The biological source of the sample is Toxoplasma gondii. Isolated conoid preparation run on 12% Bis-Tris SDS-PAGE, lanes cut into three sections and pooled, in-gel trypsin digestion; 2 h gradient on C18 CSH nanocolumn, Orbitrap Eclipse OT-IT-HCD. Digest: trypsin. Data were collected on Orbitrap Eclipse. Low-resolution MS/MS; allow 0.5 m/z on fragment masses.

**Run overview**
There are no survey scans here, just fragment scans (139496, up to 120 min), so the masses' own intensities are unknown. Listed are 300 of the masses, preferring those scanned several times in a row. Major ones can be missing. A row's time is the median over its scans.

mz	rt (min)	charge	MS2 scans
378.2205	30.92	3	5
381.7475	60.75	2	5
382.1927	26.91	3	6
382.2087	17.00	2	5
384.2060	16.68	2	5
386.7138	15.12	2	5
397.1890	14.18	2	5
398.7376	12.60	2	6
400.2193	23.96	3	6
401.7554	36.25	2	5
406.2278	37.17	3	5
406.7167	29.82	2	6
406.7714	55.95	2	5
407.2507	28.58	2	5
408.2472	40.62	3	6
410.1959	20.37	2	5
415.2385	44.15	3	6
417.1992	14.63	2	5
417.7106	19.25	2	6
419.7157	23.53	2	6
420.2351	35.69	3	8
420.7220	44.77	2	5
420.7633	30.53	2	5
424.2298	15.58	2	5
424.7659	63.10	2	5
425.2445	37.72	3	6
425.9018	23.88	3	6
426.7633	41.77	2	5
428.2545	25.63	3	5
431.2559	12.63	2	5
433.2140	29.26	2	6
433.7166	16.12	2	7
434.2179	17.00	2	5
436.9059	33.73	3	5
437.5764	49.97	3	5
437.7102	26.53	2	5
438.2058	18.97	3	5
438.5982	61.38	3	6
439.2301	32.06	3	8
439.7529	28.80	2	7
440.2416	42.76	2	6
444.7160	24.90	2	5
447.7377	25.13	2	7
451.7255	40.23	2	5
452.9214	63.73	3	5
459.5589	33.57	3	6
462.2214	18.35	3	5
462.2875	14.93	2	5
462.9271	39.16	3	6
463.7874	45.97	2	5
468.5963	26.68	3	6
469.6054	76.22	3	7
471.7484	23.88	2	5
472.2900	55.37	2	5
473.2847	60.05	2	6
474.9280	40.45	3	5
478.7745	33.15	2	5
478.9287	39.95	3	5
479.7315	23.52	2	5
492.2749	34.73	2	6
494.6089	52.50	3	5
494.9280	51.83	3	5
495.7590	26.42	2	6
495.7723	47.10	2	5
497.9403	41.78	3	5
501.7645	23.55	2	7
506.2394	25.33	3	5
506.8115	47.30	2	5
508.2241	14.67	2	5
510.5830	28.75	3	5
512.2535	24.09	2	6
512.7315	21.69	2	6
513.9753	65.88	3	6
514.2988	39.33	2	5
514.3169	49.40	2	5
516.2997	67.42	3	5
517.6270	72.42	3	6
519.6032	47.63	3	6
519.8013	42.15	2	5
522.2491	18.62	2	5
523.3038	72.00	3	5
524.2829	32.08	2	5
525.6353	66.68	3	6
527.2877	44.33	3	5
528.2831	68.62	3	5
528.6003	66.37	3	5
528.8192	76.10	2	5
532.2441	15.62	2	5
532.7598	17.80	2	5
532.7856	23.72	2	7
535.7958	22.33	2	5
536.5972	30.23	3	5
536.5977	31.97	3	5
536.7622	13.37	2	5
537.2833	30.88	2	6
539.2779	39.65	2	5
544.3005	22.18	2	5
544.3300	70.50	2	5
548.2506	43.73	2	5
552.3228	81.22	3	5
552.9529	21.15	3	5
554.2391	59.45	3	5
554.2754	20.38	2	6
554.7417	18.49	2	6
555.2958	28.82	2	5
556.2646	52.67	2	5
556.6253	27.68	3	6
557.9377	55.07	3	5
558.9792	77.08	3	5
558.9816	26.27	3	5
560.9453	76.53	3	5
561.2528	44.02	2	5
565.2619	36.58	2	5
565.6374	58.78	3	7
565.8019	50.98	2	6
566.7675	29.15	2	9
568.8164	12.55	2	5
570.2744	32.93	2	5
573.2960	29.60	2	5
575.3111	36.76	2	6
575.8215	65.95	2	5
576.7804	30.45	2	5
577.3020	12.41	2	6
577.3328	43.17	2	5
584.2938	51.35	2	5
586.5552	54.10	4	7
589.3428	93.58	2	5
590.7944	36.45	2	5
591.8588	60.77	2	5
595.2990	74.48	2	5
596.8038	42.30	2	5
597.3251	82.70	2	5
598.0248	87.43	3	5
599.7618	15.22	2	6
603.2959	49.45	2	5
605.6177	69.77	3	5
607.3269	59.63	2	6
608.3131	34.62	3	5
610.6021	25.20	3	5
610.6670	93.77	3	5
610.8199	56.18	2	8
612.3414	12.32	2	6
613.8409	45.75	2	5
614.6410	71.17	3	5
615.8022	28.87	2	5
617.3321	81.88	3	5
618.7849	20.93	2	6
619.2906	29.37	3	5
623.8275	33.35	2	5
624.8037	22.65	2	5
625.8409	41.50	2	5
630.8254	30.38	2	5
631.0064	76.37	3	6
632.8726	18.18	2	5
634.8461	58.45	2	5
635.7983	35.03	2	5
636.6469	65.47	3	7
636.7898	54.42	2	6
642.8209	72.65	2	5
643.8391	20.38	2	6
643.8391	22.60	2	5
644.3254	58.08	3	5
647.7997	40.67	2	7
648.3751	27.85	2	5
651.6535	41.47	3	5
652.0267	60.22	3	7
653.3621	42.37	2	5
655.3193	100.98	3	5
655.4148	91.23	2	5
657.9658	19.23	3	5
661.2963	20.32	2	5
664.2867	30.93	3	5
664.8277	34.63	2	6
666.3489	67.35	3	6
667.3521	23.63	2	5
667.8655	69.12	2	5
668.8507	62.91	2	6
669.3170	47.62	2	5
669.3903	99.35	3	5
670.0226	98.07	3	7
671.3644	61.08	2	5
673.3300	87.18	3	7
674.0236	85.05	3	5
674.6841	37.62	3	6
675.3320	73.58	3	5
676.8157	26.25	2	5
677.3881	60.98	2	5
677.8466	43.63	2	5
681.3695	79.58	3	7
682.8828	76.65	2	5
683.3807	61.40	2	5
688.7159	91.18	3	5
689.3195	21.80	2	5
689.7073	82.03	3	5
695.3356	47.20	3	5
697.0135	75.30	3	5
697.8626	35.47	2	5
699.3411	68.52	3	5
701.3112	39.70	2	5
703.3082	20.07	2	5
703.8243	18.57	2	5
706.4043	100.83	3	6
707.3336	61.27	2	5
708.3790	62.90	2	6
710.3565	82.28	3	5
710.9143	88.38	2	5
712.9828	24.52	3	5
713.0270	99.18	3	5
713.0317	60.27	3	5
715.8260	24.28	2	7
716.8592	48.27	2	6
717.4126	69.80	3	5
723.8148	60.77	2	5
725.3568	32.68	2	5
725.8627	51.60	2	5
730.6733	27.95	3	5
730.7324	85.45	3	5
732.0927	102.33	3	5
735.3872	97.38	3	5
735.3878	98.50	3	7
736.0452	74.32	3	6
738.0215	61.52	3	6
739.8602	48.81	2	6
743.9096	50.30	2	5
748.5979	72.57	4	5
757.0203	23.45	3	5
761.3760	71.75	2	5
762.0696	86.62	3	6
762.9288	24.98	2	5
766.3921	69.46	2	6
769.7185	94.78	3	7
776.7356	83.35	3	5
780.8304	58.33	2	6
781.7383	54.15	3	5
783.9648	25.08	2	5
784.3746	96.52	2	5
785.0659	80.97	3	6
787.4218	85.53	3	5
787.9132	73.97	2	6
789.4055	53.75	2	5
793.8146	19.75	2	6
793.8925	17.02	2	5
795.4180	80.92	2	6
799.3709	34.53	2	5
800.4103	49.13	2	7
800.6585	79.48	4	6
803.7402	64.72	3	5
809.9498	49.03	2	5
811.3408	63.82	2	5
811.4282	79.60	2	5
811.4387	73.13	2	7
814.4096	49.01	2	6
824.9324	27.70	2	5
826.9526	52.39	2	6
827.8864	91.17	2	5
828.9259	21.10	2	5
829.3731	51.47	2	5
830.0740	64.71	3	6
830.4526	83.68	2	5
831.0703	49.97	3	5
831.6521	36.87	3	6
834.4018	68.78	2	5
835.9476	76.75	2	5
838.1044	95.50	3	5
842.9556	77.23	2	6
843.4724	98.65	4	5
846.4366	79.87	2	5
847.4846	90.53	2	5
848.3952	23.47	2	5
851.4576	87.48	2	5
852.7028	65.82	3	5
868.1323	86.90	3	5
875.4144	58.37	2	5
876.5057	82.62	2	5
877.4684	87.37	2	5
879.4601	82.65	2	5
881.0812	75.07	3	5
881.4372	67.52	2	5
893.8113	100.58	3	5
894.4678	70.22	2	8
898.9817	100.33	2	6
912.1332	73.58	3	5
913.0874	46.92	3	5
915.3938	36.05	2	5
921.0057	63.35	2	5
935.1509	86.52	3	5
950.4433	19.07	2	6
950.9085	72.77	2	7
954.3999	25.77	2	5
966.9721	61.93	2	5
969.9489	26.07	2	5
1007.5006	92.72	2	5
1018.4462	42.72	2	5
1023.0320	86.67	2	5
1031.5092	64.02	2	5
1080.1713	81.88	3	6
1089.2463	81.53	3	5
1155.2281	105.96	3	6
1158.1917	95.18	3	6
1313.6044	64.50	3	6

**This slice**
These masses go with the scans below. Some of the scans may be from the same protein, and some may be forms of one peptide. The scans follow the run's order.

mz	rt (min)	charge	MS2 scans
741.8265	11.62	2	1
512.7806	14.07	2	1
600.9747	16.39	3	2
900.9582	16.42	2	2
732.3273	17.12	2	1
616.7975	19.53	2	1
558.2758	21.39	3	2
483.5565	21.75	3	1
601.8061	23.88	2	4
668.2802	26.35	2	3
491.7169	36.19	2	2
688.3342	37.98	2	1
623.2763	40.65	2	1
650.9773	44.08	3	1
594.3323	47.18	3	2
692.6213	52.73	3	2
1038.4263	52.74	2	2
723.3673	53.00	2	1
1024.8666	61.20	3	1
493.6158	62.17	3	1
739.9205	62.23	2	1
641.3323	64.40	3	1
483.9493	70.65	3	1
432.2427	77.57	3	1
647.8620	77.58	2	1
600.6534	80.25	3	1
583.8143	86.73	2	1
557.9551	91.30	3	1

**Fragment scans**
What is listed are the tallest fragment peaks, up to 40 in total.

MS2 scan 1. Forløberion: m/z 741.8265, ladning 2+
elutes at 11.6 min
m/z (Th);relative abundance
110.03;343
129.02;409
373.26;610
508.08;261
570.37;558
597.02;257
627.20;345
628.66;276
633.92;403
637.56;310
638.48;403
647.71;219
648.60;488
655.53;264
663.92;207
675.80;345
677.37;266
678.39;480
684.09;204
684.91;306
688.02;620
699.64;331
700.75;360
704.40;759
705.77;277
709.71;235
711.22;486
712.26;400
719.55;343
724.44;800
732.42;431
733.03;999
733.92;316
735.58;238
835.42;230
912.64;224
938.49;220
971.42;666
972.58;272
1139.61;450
Putative peptide: HQDADAGDGAATPEK
Conf.: low
Protein: Putative histone lysine methyltransferase, SET (TGRH88_016010, A0A7J6KBY1), if the peptide is right
Interpreted peaks: 129.02 is y_1-H2O; 373.26 is y_3; 638.48 is b_6; 677.37 is b_7-H2O; 733.03 is p-H2O(2+); 938.49 is b_10

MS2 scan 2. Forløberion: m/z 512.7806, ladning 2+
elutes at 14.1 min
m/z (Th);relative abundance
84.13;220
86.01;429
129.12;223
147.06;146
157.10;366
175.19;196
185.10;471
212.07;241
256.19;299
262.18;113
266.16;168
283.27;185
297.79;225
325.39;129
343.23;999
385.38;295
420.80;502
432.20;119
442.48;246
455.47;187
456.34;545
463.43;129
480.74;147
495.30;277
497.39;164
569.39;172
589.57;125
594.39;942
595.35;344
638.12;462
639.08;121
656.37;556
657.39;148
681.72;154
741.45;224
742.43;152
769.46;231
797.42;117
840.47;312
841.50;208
Putative peptide: LAALSHQER
Conf.: high
Protein: Putative histone lysine methyltransferase, SET (TGRH88_016010, A0A7J6KBY1)
Interpreted peaks: 157.10 is a_2 or y_1-H2O; 175.19 is y_1; 185.10 is b_2; 256.19 is b_3; 385.38 is y_6(2+); 420.80 is y_7(2+); 432.20 is y_3; 456.34 is b_5; 569.39 is y_4; 656.37 is y_5; 657.39 is y_5 isotope; 769.46 is y_6; 840.47 is y_7; 841.50 is y_7 isotope

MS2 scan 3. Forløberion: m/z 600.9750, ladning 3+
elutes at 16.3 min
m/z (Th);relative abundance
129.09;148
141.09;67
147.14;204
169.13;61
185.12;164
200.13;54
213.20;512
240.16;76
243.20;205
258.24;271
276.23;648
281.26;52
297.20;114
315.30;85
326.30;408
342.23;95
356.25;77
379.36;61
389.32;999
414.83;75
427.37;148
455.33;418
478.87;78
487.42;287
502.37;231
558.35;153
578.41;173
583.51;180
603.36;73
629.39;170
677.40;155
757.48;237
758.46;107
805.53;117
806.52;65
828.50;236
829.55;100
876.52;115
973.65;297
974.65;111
Putative peptide: KAASEAAQAPAQVSSDAAK
Conf.: high
Protein: Methyltransferase, putative (TGME49_310070, A0A125YVY6)
Interpreted peaks: 129.09 is y_1-H2O; 147.14 is y_1; 243.20 is a_3; 315.30 is b_7(2+); 379.36 is b_8(2+); 414.83 is b_9(2+); 487.42 is b_5 or y_10(2+); 558.35 is b_6; 578.41 is y_6; 603.36 is b_13-H2O(2+); 629.39 is b_7; 677.40 is y_7; 757.48 is b_8; 758.46 is b_8 isotope; 805.53 is y_8; 806.52 is y_8 isotope; 828.50 is b_9; 829.55 is b_9 isotope; 876.52 is y_9; 973.65 is y_10; 974.65 is y_10 isotope

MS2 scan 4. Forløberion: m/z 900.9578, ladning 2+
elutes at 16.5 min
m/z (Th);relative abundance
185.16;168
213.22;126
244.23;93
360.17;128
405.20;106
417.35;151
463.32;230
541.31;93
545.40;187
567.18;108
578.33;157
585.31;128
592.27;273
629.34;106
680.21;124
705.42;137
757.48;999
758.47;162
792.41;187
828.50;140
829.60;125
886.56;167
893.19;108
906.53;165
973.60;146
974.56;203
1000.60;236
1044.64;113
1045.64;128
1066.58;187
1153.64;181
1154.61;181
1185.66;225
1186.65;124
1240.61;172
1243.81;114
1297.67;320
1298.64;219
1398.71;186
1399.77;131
Same neutral mass as scan 3, in a different charge state and at about the same time. The peaks in common include scan 3's b_7, b_8, b_9, y_6 and y_10.
Putative peptide: KAASEAAQAPAQVSSDAAK
Conf.: fairly high
Protein: Methyltransferase, putative (TGME49_310070, A0A125YVY6)
Interpreted peaks: 463.32 is b_10(2+); 541.31 is b_6-NH3; 578.33 is y_6; 629.34 is b_7; 757.48 is b_8; 758.47 is b_8 isotope; 792.41 is b_17(2+) or y_17-H2O(2+); 828.50 is b_9; 973.60 is y_10; 1044.64 is y_11; 1154.61 is y_12-H2O; 1243.81 is y_13; 1297.67 is y_14-NH3; 1298.64 is y_14-NH3 isotope

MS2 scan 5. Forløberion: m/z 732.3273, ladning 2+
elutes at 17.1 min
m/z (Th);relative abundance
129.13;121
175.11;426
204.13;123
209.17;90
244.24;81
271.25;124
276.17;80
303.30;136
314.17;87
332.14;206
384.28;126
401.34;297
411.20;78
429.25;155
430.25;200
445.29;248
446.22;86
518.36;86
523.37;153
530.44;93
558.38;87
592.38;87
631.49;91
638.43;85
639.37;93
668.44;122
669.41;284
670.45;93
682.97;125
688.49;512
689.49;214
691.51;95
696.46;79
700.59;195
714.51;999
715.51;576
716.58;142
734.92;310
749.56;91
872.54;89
Putative peptide: VSEEM(ox)YADGYRK
Conf.: fairly high
Protein: Methyltransferase, putative (TGME49_310070, A0A125YVY6)
Interpreted peaks: 129.13 is y_1-H2O; 303.30 is y_2; 445.29 is b_4; 446.22 is b_4 isotope; 523.37 is y_4; 592.38 is b_5; 638.43 is y_5; 639.37 is y_10(2+); 682.97 is y_11(2+); 691.51 is y_6-H2O; 872.54 is y_7

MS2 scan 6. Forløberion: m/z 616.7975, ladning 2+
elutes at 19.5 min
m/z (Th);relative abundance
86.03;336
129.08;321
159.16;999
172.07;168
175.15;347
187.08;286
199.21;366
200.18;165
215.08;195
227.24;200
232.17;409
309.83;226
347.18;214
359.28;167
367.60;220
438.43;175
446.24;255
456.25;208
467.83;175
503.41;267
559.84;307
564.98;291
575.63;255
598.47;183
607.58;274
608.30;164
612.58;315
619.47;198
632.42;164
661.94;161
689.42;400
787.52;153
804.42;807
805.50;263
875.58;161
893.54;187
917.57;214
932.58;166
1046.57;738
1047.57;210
Putative peptide: SVGGGAN(deam)GSVVDGR
Conf.: high
Protein: Putative histone lysine methyltransferase, SET (TGRH88_016010, A0A7J6KBY1)
Interpreted peaks: 159.16 is a_2; 175.15 is y_1; 187.08 is b_2; 232.17 is y_2; 347.18 is y_3; 438.43 is y_9(2+); 446.24 is y_4; 632.42 is y_6; 689.42 is y_7; 804.42 is y_8; 805.50 is y_8 isotope; 875.58 is y_9; 932.58 is y_10; 1046.57 is y_12; 1047.57 is y_12 isotope

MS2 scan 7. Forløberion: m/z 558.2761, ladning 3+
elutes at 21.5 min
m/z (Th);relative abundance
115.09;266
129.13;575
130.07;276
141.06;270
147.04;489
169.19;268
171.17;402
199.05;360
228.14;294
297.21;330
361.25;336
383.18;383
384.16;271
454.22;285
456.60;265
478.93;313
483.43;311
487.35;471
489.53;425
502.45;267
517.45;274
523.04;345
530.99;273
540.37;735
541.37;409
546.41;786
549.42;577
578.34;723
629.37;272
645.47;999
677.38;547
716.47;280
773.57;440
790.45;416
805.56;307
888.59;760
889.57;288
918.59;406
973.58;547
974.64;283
Against scan 4, the neutral mass is about 128.09 Da lighter. The peaks in common include scan 4's y_6 and y_10. Moved by the same mass: scan 4's b_8 to 629.37 (b_7 here).
Putative peptide: AASEAAQAPAQVSSDAAK
Conf.: fairly high
Protein: Methyltransferase, putative (TGME49_310070, A0A125YVY6)
Interpreted peaks: 115.09 is a_2; 129.13 is y_1-H2O; 147.04 is y_1; 487.35 is y_10(2+); 523.04 is y_11(2+); 578.34 is y_6; 629.37 is b_7; 677.38 is y_7; 805.56 is y_8; 973.58 is y_10; 974.64 is y_10 isotope

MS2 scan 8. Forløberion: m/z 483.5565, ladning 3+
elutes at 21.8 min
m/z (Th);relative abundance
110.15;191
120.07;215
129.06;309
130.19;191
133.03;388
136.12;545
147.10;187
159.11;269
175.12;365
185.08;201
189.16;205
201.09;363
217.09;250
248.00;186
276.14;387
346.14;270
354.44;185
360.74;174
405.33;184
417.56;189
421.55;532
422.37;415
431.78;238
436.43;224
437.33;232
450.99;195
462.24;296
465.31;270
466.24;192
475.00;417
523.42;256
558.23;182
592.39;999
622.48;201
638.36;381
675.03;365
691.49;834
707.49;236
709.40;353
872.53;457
Putative peptide: VSEEMYADGYRK picked at isotope +1
Conf.: high
Protein: Methyltransferase, putative (TGME49_310070, A0A125YVY6)
Interpreted peaks: 129.06 is y_1-H2O; 136.12 is Y immonium; 147.10 is y_1; 159.11 is a_2; 421.55 is y_10(3+); 523.42 is y_4; 622.48 is y_10-H2O(2+); 638.36 is y_5; 675.03 is y_11(2+); 709.40 is y_6; 872.53 is y_7

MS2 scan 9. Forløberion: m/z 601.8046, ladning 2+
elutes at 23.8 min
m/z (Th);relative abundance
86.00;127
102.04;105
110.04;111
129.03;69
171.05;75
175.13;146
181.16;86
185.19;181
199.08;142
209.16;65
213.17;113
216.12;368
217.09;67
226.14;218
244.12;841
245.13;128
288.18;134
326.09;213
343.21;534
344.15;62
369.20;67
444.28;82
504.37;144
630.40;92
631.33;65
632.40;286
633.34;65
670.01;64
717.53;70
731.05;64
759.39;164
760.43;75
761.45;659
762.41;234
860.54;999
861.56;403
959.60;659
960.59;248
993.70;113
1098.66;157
Putative peptide: NEVVEQSELR
Conf.: high
Protein: Putative histone lysine methyltransferase, SET (TGRH88_016010, A0A7J6KBY1)
Interpreted peaks: 86.00 is L/I immonium; 175.13 is y_1; 216.12 is a_2; 226.14 is b_2-H2O; 244.12 is b_2; 288.18 is y_2; 326.09 is b_3-NH3; 343.21 is b_3; 504.37 is y_4; 632.40 is y_5; 633.34 is y_5 isotope; 761.45 is y_6; 762.41 is y_6 isotope; 860.54 is y_7; 861.56 is y_7 isotope; 959.60 is y_8; 960.59 is y_8 isotope

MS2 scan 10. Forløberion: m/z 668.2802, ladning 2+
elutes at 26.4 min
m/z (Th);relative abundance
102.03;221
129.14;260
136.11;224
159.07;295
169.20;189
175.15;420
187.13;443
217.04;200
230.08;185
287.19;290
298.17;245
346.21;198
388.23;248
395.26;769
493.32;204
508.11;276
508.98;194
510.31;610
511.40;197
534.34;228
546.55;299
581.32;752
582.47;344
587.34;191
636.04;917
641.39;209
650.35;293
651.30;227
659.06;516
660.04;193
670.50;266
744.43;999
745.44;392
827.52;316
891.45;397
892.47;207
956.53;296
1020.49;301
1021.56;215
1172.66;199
Relative to scan 5, this peptide measures about 128.09 Da lighter. Shifted by that mass: scan 5's y_2 to 175.15 (y_1 here), y_4 to 395.26 (y_3 here), y_5 to 510.31 (y_4 here), y_7 to 744.43 (y_6 here).
Putative peptide: VSEEM(ox)YADGYR
Conf.: high
Protein: Methyltransferase, putative (TGME49_310070, A0A125YVY6)
Interpreted peaks: 136.11 is Y immonium; 159.07 is a_2; 169.20 is b_2-H2O; 175.15 is y_1; 187.13 is b_2; 298.17 is b_3-H2O; 395.26 is y_3; 493.32 is y_4-NH3; 510.31 is y_4; 511.40 is y_4 isotope; 581.32 is y_5; 582.47 is y_5 isotope; 659.06 is p-H2O(2+); 744.43 is y_6; 745.44 is y_6 isotope; 891.45 is y_7; 892.47 is y_7 isotope; 1020.49 is y_8; 1021.56 is y_8 isotope

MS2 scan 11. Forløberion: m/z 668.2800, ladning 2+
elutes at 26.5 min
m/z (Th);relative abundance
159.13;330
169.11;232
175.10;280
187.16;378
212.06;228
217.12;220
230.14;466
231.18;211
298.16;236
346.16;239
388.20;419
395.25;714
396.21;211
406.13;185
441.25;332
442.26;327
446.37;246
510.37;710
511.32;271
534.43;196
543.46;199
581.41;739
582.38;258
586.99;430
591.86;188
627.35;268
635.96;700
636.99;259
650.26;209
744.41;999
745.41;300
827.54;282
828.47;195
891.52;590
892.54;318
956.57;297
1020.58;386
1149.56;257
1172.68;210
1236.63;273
Same precursor as scan 10 and at about the same time. Shared peaks include that scan's b_2, y_1, y_3, y_4, y_5, y_6, y_7 and y_8.
Putative peptide: VSEEM(ox)YADGYR
Conf.: high
Protein: Methyltransferase, putative (TGME49_310070, A0A125YVY6)
Interpreted peaks: 159.13 is a_2; 169.11 is b_2-H2O; 175.10 is y_1; 187.16 is b_2; 298.16 is b_3-H2O; 395.25 is y_3; 396.21 is y_3 isotope; 446.37 is y_7(2+); 510.37 is y_4; 511.32 is y_4 isotope; 581.41 is y_5; 582.38 is y_5 isotope; 744.41 is y_6; 745.41 is y_6 isotope; 891.52 is y_7; 892.54 is y_7 isotope; 1020.58 is y_8; 1149.56 is y_9; 1236.63 is y_10

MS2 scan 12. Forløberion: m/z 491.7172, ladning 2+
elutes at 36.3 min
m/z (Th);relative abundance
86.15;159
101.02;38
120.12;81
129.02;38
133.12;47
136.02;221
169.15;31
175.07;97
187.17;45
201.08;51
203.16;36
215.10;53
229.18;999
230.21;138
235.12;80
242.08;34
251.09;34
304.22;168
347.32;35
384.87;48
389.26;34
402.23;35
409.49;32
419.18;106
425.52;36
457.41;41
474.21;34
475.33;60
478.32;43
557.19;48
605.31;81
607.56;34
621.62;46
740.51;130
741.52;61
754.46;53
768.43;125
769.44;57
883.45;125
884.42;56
Putative peptide: VDYWDER
Conf.: fairly high
Protein: Methyltransferase, putative (TGME49_310070, A0A125YVY6)
Interpreted peaks: 136.02 is Y immonium; 175.07 is y_1; 187.17 is a_2; 215.10 is b_2; 304.22 is y_2; 384.87 is y_5(2+); 402.23 is y_3-NH3; 419.18 is y_3; 605.31 is y_4; 768.43 is y_5; 769.44 is y_5 isotope; 883.45 is y_6; 884.42 is y_6 isotope

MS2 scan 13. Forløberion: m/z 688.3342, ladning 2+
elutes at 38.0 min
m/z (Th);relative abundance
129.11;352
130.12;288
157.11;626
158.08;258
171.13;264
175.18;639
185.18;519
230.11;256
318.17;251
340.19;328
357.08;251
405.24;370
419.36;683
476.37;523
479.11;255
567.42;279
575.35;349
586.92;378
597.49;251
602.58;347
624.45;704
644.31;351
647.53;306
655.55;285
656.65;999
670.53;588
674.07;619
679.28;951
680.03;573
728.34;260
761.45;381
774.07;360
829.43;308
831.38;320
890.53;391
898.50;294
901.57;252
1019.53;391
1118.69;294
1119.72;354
Putative peptide: no peptide assigned

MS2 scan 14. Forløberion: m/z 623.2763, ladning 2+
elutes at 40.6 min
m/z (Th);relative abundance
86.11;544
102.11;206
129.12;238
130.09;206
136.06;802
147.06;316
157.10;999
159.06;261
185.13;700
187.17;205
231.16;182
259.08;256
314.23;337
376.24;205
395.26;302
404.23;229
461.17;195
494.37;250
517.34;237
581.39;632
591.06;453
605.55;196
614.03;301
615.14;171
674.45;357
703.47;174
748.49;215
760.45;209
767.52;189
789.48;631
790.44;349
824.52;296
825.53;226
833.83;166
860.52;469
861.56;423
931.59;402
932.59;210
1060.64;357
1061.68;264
Putative peptide: EEYGWSVTM(ox)K
Conf.: high
Protein: Methyltransferase, putative (TGME49_310070, A0A125YVY6)
Interpreted peaks: 102.11 is a_1; 129.12 is y_1-H2O; 136.06 is Y immonium; 147.06 is y_1; 159.06 is W immonium; 231.16 is a_2; 259.08 is b_2; 395.26 is y_3; 404.23 is b_3-H2O; 461.17 is b_4-H2O; 494.37 is y_4; 581.39 is y_5; 614.03 is p-H2O(2+); 767.52 is y_6; 824.52 is y_7

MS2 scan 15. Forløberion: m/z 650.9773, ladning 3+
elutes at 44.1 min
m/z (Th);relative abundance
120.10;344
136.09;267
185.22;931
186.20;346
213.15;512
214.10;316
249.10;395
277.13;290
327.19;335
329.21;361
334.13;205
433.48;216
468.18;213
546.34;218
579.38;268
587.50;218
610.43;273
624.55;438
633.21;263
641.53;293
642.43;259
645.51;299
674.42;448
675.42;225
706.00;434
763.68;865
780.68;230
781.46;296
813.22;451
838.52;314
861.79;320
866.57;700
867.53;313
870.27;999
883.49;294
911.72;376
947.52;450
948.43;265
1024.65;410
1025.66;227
Putative peptide: IVNVDYSNVC(cam)ISHM(ox)QR
Conf.: high
Protein: Methyltransferase, putative (TGME49_310070, A0A125YVY6)
Interpreted peaks: 136.09 is Y immonium; 185.22 is a_2; 213.15 is b_2; 327.19 is b_3; 587.50 is y_4; 624.55 is y_10(2+); 674.42 is y_5; 675.42 is y_5 isotope; 706.00 is y_11(2+); 763.68 is y_12(2+); 813.22 is y_13(2+); 870.27 is y_14(2+); 947.52 is y_7; 948.43 is y_7 isotope

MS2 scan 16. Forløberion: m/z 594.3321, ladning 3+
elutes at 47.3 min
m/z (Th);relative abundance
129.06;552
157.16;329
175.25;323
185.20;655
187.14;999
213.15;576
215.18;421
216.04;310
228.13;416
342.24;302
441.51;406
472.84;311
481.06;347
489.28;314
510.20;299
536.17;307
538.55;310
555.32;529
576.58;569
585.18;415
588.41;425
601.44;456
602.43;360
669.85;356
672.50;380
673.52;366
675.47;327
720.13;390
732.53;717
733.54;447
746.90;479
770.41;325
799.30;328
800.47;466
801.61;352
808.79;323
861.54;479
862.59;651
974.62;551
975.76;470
Putative peptide: TIQKPSINVQAPIDEK
Conf.: fairly high
Protein: Methyltransferase, putative (TGME49_310070, A0A125YVY6)
Interpreted peaks: 187.14 is a_2; 215.18 is b_2; 555.32 is b_10(2+); 588.41 is p-H2O(3+); 601.44 is y_5; 672.50 is y_6; 720.13 is y_13(2+); 800.47 is y_7

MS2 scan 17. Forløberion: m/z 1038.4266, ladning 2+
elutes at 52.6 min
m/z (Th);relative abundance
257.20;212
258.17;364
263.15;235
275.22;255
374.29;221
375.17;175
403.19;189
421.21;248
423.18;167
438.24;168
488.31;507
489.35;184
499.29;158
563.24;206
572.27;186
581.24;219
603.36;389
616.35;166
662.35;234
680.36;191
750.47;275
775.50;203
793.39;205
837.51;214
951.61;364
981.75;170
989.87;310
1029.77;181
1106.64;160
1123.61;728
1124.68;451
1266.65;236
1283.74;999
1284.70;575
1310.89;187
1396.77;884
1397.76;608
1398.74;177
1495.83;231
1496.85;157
Putative peptide: GTM(ox)DC(cam)VLC(cam)GDNSFDNVQK
Conf.: high
Protein: Methyltransferase, putative (TGME49_310070, A0A125YVY6)
Interpreted peaks: 257.20 is y_2-H2O; 258.17 is y_2-NH3; 275.22 is y_2; 374.29 is y_3; 403.19 is b_4-H2O; 421.21 is b_4; 488.31 is y_4; 489.35 is y_4 isotope; 563.24 is b_5-H2O; 581.24 is b_5; 603.36 is y_5; 662.35 is b_6-H2O; 680.36 is b_6; 750.47 is y_6; 775.50 is b_7-H2O; 793.39 is b_7; 837.51 is y_7; 951.61 is y_8; 1029.77 is p-H2O(2+); 1106.64 is y_10-NH3; 1123.61 is y_10; 1124.68 is y_10 isotope; 1266.65 is y_11-NH3; 1283.74 is y_11; 1284.70 is y_11 isotope; 1396.77 is y_12; 1397.76 is y_12 isotope; 1495.83 is y_13; 1496.85 is y_13 isotope

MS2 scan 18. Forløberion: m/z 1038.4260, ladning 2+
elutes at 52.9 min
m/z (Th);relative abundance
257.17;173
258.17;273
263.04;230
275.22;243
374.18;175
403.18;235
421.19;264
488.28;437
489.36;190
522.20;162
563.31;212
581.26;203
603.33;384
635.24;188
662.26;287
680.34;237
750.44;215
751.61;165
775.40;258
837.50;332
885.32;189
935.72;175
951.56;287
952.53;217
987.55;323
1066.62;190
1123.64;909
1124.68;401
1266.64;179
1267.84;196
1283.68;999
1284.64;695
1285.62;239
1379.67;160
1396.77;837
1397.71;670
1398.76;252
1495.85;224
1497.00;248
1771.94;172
The same precursor as scan 17 and at about the same time. The peaks in common include that scan's y_5, y_6, y_7, y_8, y_10, y_11, y_12 and y_13.
Putative peptide: GTM(ox)DC(cam)VLC(cam)GDNSFDNVQK
Conf.: high
Protein: Methyltransferase, putative (TGME49_310070, A0A125YVY6)
Interpreted peaks: 257.17 is y_2-H2O; 258.17 is y_2-NH3; 275.22 is y_2; 374.18 is y_3; 403.18 is b_4-H2O; 421.19 is b_4; 488.28 is y_4; 489.36 is y_4 isotope; 563.31 is b_5-H2O; 581.26 is b_5; 603.33 is y_5; 662.26 is b_6-H2O; 680.34 is b_6; 750.44 is y_6; 775.40 is b_7-H2O; 837.50 is y_7; 951.56 is y_8; 952.53 is y_8 isotope; 1066.62 is y_9; 1123.64 is y_10; 1124.68 is y_10 isotope; 1266.64 is y_11-NH3; 1283.68 is y_11; 1284.64 is y_11 isotope; 1379.67 is y_12-NH3; 1396.77 is y_12; 1397.71 is y_12 isotope; 1495.85 is y_13; 1497.00 is y_13 isotope

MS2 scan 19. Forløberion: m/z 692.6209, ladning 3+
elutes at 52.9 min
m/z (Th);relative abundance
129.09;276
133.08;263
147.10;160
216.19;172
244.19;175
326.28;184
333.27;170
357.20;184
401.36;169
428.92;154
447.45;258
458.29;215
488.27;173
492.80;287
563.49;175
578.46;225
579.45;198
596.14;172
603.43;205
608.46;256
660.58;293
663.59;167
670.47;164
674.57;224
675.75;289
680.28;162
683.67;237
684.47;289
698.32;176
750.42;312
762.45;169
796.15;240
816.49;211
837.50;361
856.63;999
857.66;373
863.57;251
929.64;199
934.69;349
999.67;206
The same neutral mass as scan 17, in a different charge state and at about the same time. The peaks in common include that scan's b_6, y_4, y_5, y_6 and y_7.
Putative peptide: GTM(ox)DC(cam)VLC(cam)GDNSFDNVQK
Conf.: fairly high
Protein: Methyltransferase, putative (TGME49_310070, A0A125YVY6)
Interpreted peaks: 129.09 is y_1-H2O; 147.10 is y_1; 357.20 is y_3-NH3; 488.27 is y_4; 563.49 is b_10(2+); 603.43 is y_5; 680.28 is b_6; 750.42 is y_6; 837.50 is y_7

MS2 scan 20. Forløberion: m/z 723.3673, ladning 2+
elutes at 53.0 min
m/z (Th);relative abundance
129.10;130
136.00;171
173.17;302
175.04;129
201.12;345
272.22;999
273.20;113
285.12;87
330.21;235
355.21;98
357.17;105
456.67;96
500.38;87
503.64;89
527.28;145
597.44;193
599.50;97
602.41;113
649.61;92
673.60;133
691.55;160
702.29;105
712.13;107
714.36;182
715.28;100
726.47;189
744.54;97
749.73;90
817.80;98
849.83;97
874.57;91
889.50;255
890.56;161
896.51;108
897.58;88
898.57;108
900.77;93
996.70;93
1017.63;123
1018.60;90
Putative peptide: TVEVQYEPLDPR
Conf.: high
Protein: Putative histone lysine methyltransferase, SET (TGRH88_016010, A0A7J6KBY1)
Interpreted peaks: 136.00 is Y immonium; 173.17 is a_2; 175.04 is y_1; 201.12 is b_2; 272.22 is y_2; 330.21 is b_3; 500.38 is y_4; 597.44 is y_5; 714.36 is p-H2O(2+); 726.47 is y_6; 889.50 is y_7; 890.56 is y_7 isotope; 1017.63 is y_8; 1018.60 is y_8 isotope

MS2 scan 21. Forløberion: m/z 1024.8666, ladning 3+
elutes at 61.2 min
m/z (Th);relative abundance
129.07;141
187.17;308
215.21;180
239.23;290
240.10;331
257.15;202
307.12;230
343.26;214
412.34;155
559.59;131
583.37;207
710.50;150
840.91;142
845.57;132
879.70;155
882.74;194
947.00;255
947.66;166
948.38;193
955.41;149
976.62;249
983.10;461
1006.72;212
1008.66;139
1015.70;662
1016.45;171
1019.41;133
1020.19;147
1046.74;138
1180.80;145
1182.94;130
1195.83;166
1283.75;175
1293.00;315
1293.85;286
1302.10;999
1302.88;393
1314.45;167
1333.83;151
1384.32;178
Putative peptide: TIQKPSINVQAPIDEKDNVHYVYIC(cam)K
Conf.: fairly high
Protein: Methyltransferase, putative (TGME49_310070, A0A125YVY6)
Interpreted peaks: 129.07 is y_1-H2O; 187.17 is a_2; 215.21 is b_2; 307.12 is y_2; 343.26 is b_3; 583.37 is y_4; 845.57 is y_6; 947.00 is y_15(2+); 976.62 is b_25(3+); 1046.74 is y_17(2+); 1180.80 is b_11; 1195.83 is y_9; 1293.00 is y_22-H2O(2+); 1302.10 is y_22(2+)

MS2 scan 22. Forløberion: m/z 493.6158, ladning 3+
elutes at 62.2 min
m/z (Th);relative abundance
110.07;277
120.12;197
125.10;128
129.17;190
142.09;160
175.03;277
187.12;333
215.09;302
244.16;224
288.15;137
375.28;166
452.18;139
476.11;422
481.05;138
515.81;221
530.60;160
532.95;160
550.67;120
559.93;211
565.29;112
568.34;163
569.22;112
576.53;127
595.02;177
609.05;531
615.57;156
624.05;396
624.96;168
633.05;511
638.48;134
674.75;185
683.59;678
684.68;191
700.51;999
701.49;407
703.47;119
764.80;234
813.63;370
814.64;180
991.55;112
Putative peptide: LTEANHIGEILLR
Conf.: low
Other possibilities: LTEANHIGELLLR, low
Protein: Putative histone lysine methyltransferase, SET (TGRH88_016010, A0A7J6KBY1)
Interpreted peaks for the leading candidate: 110.07 is H immonium; 175.03 is y_1; 187.12 is a_2; 215.09 is b_2; 288.15 is y_2; 476.11 is y_8(2+); 532.95 is y_9(2+); 568.34 is y_10(2+); 624.05 is y_11-H2O(2+); 633.05 is y_11(2+); 683.59 is y_12(2+); 700.51 is y_6; 701.49 is y_6 isotope; 813.63 is y_7; 814.64 is y_7 isotope

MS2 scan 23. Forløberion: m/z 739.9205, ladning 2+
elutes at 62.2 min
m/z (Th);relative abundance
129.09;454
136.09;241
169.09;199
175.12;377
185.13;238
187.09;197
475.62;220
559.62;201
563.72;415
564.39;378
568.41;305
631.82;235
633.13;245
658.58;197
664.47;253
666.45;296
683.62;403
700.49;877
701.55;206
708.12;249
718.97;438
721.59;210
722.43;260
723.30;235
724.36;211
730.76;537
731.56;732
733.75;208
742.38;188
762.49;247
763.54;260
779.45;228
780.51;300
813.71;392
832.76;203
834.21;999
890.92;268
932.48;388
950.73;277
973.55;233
Putative peptide: LTEANHIGEILLR
Conf.: low
Other possibilities: LTEANHIGELLLR, low
Protein: Putative histone lysine methyltransferase, SET (TGRH88_016010, A0A7J6KBY1)
Interpreted peaks for the leading candidate: 175.12 is y_1; 187.09 is a_2; 559.62 is y_10-H2O(2+); 568.41 is y_10(2+); 633.13 is y_11(2+); 666.45 is b_6; 683.62 is y_12(2+); 700.49 is y_6; 701.55 is y_6 isotope; 730.76 is p-H2O(2+); 762.49 is b_7-NH3; 779.45 is b_7; 813.71 is y_7; 950.73 is y_8

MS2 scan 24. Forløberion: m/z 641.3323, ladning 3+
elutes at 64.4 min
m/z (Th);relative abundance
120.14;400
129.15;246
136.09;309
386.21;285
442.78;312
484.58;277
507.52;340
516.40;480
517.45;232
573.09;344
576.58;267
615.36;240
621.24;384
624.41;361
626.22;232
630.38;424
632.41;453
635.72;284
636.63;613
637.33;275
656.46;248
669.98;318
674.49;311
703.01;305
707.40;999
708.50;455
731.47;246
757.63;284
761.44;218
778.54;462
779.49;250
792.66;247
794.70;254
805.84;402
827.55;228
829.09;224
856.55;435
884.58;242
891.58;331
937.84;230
Putative peptide: TERGETPLM(ox)LAAYAVQR
Conf.: high
Protein: Putative histone lysine methyltransferase, SET (TGRH88_016010, A0A7J6KBY1)
Interpreted peaks: 136.09 is Y immonium; 386.21 is b_7(2+); 442.78 is b_8(2+); 507.52 is b_9-H2O(2+); 516.40 is b_9(2+); 573.09 is b_10(2+); 576.58 is y_10(2+); 635.72 is p-H2O(3+); 636.63 is y_5; 656.46 is b_6-H2O; 674.49 is b_6; 707.40 is y_6; 708.50 is y_6 isotope; 778.54 is y_7; 779.49 is y_7 isotope; 884.58 is b_8; 891.58 is y_8

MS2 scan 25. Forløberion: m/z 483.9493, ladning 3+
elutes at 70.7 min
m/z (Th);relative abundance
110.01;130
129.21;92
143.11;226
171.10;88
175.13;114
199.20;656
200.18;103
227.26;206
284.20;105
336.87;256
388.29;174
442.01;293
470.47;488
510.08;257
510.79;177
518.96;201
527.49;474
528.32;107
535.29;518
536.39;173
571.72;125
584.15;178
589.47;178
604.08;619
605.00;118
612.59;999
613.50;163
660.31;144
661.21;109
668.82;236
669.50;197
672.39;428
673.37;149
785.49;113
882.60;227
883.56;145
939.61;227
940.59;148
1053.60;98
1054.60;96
Putative peptide: ILGLNGPLHFAAAR
Conf.: high
Protein: Putative histone lysine methyltransferase, SET (TGRH88_016010, A0A7J6KBY1)
Interpreted peaks: 110.01 is H immonium; 175.13 is y_1; 199.20 is a_2; 227.26 is b_2; 284.20 is b_3; 336.87 is y_6(2+); 388.29 is y_4; 442.01 is y_8(2+); 470.47 is y_9(2+); 527.49 is y_10(2+); 535.29 is y_5; 536.39 is y_5 isotope; 584.15 is y_11(2+); 612.59 is y_12(2+); 668.82 is y_13(2+); 672.39 is y_6; 673.37 is y_6 isotope; 785.49 is y_7; 882.60 is y_8; 883.56 is y_8 isotope; 939.61 is y_9; 940.59 is y_9 isotope; 1053.60 is y_10

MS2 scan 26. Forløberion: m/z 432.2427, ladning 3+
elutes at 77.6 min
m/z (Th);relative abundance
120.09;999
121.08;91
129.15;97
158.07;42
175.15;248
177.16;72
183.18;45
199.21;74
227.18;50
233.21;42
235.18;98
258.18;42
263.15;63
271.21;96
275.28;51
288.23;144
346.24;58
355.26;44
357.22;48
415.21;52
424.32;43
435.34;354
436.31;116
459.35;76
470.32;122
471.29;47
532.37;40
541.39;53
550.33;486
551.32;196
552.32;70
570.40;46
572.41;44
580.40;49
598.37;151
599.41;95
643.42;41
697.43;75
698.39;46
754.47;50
Putative peptide: KLLDAGFDFLR
Conf.: high
Protein: Putative histone lysine methyltransferase, SET (TGRH88_016010, A0A7J6KBY1)
Interpreted peaks: 120.09 is F immonium; 175.15 is y_1; 271.21 is b_5(2+) or y_2-NH3; 288.23 is y_2; 355.26 is b_3; 435.34 is y_3; 436.31 is y_3 isotope; 470.32 is b_4; 471.29 is b_4 isotope; 532.37 is y_4-H2O; 541.39 is b_5; 550.33 is y_4; 551.32 is y_4 isotope; 580.40 is b_6-H2O; 598.37 is b_6; 697.43 is y_5; 754.47 is y_6

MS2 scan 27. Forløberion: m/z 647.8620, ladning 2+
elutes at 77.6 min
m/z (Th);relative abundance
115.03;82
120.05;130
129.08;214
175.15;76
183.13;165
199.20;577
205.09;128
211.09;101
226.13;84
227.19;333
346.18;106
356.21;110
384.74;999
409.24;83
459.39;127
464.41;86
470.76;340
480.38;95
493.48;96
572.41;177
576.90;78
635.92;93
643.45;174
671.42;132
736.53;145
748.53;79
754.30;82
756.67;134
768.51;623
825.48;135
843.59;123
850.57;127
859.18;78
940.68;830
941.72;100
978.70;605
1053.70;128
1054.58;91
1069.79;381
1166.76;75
Putative peptide: KLLDAGFDFLR
Conf.: high
Protein: Putative histone lysine methyltransferase, SET (TGRH88_016010, A0A7J6KBY1)
Interpreted peaks: 120.05 is F immonium; 175.15 is y_1; 470.76 is y_8(2+) or b_4; 736.53 is y_6-H2O; 754.30 is y_6; 825.48 is y_7; 843.59 is b_8-NH3; 940.68 is y_8; 941.72 is y_8 isotope; 1053.70 is y_9; 1054.58 is y_9 isotope; 1166.76 is y_10

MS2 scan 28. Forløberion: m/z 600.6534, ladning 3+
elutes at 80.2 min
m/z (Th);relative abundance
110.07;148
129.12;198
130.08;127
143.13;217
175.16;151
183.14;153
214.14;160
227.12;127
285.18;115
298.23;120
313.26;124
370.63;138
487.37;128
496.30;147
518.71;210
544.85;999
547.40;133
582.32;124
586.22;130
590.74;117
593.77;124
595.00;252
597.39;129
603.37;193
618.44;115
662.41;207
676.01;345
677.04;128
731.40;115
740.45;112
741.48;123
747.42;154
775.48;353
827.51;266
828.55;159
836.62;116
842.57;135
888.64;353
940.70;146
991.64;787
Putative peptide: KGYTPAELLSHLWER
Conf.: high
Protein: Putative histone lysine methyltransferase, SET (TGRH88_016010, A0A7J6KBY1)
Interpreted peaks: 110.07 is H immonium; 175.16 is y_1; 487.37 is b_9(2+); 547.40 is b_5; 595.00 is p-H2O(3+); 603.37 is y_4; 618.44 is b_6 or y_10-H2O(2+); 676.01 is y_11(2+); 740.45 is y_5; 747.42 is b_7; 827.51 is y_6; 828.55 is y_6 isotope; 836.62 is y_14(2+); 940.70 is y_7

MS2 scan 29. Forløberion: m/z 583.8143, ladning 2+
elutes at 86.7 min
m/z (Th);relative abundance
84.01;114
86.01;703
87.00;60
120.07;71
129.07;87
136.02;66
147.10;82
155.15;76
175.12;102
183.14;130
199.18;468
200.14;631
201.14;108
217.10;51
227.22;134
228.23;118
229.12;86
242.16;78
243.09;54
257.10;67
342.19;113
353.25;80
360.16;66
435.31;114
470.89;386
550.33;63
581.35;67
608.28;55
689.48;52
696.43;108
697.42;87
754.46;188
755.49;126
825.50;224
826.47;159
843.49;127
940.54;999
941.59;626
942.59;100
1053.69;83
Against scan 26, the neutral mass is about 128.09 Da lighter. Recurring here: that scan's y_1, y_3, y_4, y_5 and y_6. Moved by the same mass: scan 26's b_3 to 227.22 (b_2 here), b_4 to 342.19 (b_3 here).
Putative peptide: LLDAGFDFLR
Conf.: high
Protein: Putative histone lysine methyltransferase, SET (TGRH88_016010, A0A7J6KBY1)
Interpreted peaks: 120.07 is F immonium; 175.12 is y_1; 199.18 is a_2; 227.22 is b_2; 342.19 is b_3; 435.31 is y_3; 470.89 is y_8(2+); 550.33 is y_4; 697.42 is y_5; 754.46 is y_6; 825.50 is y_7; 940.54 is y_8; 941.59 is y_8 isotope; 1053.69 is y_9

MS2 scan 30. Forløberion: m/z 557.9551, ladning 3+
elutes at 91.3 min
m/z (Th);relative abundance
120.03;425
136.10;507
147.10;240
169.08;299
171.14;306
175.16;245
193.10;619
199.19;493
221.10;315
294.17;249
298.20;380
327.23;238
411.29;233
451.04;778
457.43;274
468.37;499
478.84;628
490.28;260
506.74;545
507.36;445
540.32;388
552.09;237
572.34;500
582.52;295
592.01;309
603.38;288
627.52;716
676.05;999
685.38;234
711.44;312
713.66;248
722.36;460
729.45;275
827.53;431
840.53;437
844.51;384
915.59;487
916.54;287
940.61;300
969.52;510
Relative to scan 28, the neutral mass is about 128.09 Da lighter. Recurring here: scan 28's y_1, y_4, y_6, y_7 and y_11(2+).
Putative peptide: GYTPAELLSHLWER
Conf.: high
Protein: Putative histone lysine methyltransferase, SET (TGRH88_016010, A0A7J6KBY1)
Interpreted peaks: 136.10 is Y immonium; 175.16 is y_1; 193.10 is a_2; 221.10 is b_2; 294.17 is a_3; 451.04 is y_11(3+); 490.28 is y_3 or b_5; 552.09 is p-H2O(3+); 592.01 is y_9(2+) or b_11(2+); 603.38 is y_4; 627.52 is y_10(2+); 676.05 is y_11(2+); 827.53 is y_6; 940.61 is y_7

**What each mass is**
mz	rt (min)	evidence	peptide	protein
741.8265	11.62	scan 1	HQDADAGDGAATPEK (uncertain)	Putative histone lysine methyltransferase, SET (A0A7J6KBY1), if the peptide is right
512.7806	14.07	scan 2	LAALSHQER	Putative histone lysine methyltransferase, SET (A0A7J6KBY1)
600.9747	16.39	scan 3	KAASEAAQAPAQVSSDAAK	Methyltransferase, putative (A0A125YVY6)
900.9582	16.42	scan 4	KAASEAAQAPAQVSSDAAK	Methyltransferase, putative (A0A125YVY6)
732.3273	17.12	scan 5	VSEEM(ox)YADGYRK	Methyltransferase, putative (A0A125YVY6)
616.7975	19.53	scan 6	SVGGGAN(deam)GSVVDGR	Putative histone lysine methyltransferase, SET (A0A7J6KBY1)
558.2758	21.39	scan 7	AASEAAQAPAQVSSDAAK	Methyltransferase, putative (A0A125YVY6)
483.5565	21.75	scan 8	VSEEMYADGYRK picked at isotope +1	Methyltransferase, putative (A0A125YVY6)
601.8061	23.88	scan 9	NEVVEQSELR	Putative histone lysine methyltransferase, SET (A0A7J6KBY1)
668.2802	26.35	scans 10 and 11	VSEEM(ox)YADGYR	Methyltransferase, putative (A0A125YVY6)
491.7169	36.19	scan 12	VDYWDER	Methyltransferase, putative (A0A125YVY6)
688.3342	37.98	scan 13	no label	-
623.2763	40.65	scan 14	EEYGWSVTM(ox)K	Methyltransferase, putative (A0A125YVY6)
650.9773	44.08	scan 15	IVNVDYSNVC(cam)ISHM(ox)QR	Methyltransferase, putative (A0A125YVY6)
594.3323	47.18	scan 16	TIQKPSINVQAPIDEK	Methyltransferase, putative (A0A125YVY6)
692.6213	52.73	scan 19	GTM(ox)DC(cam)VLC(cam)GDNSFDNVQK	Methyltransferase, putative (A0A125YVY6)
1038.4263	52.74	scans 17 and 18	GTM(ox)DC(cam)VLC(cam)GDNSFDNVQK	Methyltransferase, putative (A0A125YVY6)
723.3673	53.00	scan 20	TVEVQYEPLDPR	Putative histone lysine methyltransferase, SET (A0A7J6KBY1)
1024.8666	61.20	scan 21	TIQKPSINVQAPIDEKDNVHYVYIC(cam)K	Methyltransferase, putative (A0A125YVY6)
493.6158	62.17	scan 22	LTEANHIGEILLR (I or L uncertain)	Putative histone lysine methyltransferase, SET (A0A7J6KBY1)
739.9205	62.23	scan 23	LTEANHIGEILLR (I or L uncertain)	Putative histone lysine methyltransferase, SET (A0A7J6KBY1)
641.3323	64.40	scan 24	TERGETPLM(ox)LAAYAVQR	Putative histone lysine methyltransferase, SET (A0A7J6KBY1)
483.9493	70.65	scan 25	ILGLNGPLHFAAAR	Putative histone lysine methyltransferase, SET (A0A7J6KBY1)
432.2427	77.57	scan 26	KLLDAGFDFLR	Putative histone lysine methyltransferase, SET (A0A7J6KBY1)
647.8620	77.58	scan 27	KLLDAGFDFLR	Putative histone lysine methyltransferase, SET (A0A7J6KBY1)
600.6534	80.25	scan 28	KGYTPAELLSHLWER	Putative histone lysine methyltransferase, SET (A0A7J6KBY1)
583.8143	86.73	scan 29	LLDAGFDFLR	Putative histone lysine methyltransferase, SET (A0A7J6KBY1)
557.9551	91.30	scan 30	GYTPAELLSHLWER	Putative histone lysine methyltransferase, SET (A0A7J6KBY1)

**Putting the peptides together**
- Scans 2, 6, 9, 20, 22, 23, 24, 25, 26, 27, 28, 29 and 30: 11 peptides of Putative histone lysine methyltransferase, SET (TGRH88_016010, A0A7J6KBY1). These scans cover residues 969-979, 1002-1015, 1090-1103, 1182-1198, 1233-1244, 1303-1315, 1328-1342 and 1348-1366 of its 1599 residues. Scan 1 may belong here too.
- Scans 3, 4, 5, 7, 8, 10, 11, 12, 14, 15, 16, 17, 18, 19 and 21: 10 peptides of Methyltransferase, putative (TGME49_310070, A0A125YVY6). These scans cover residues 7-13, 55-82, 115-132 and 165-219 of its 224 residues.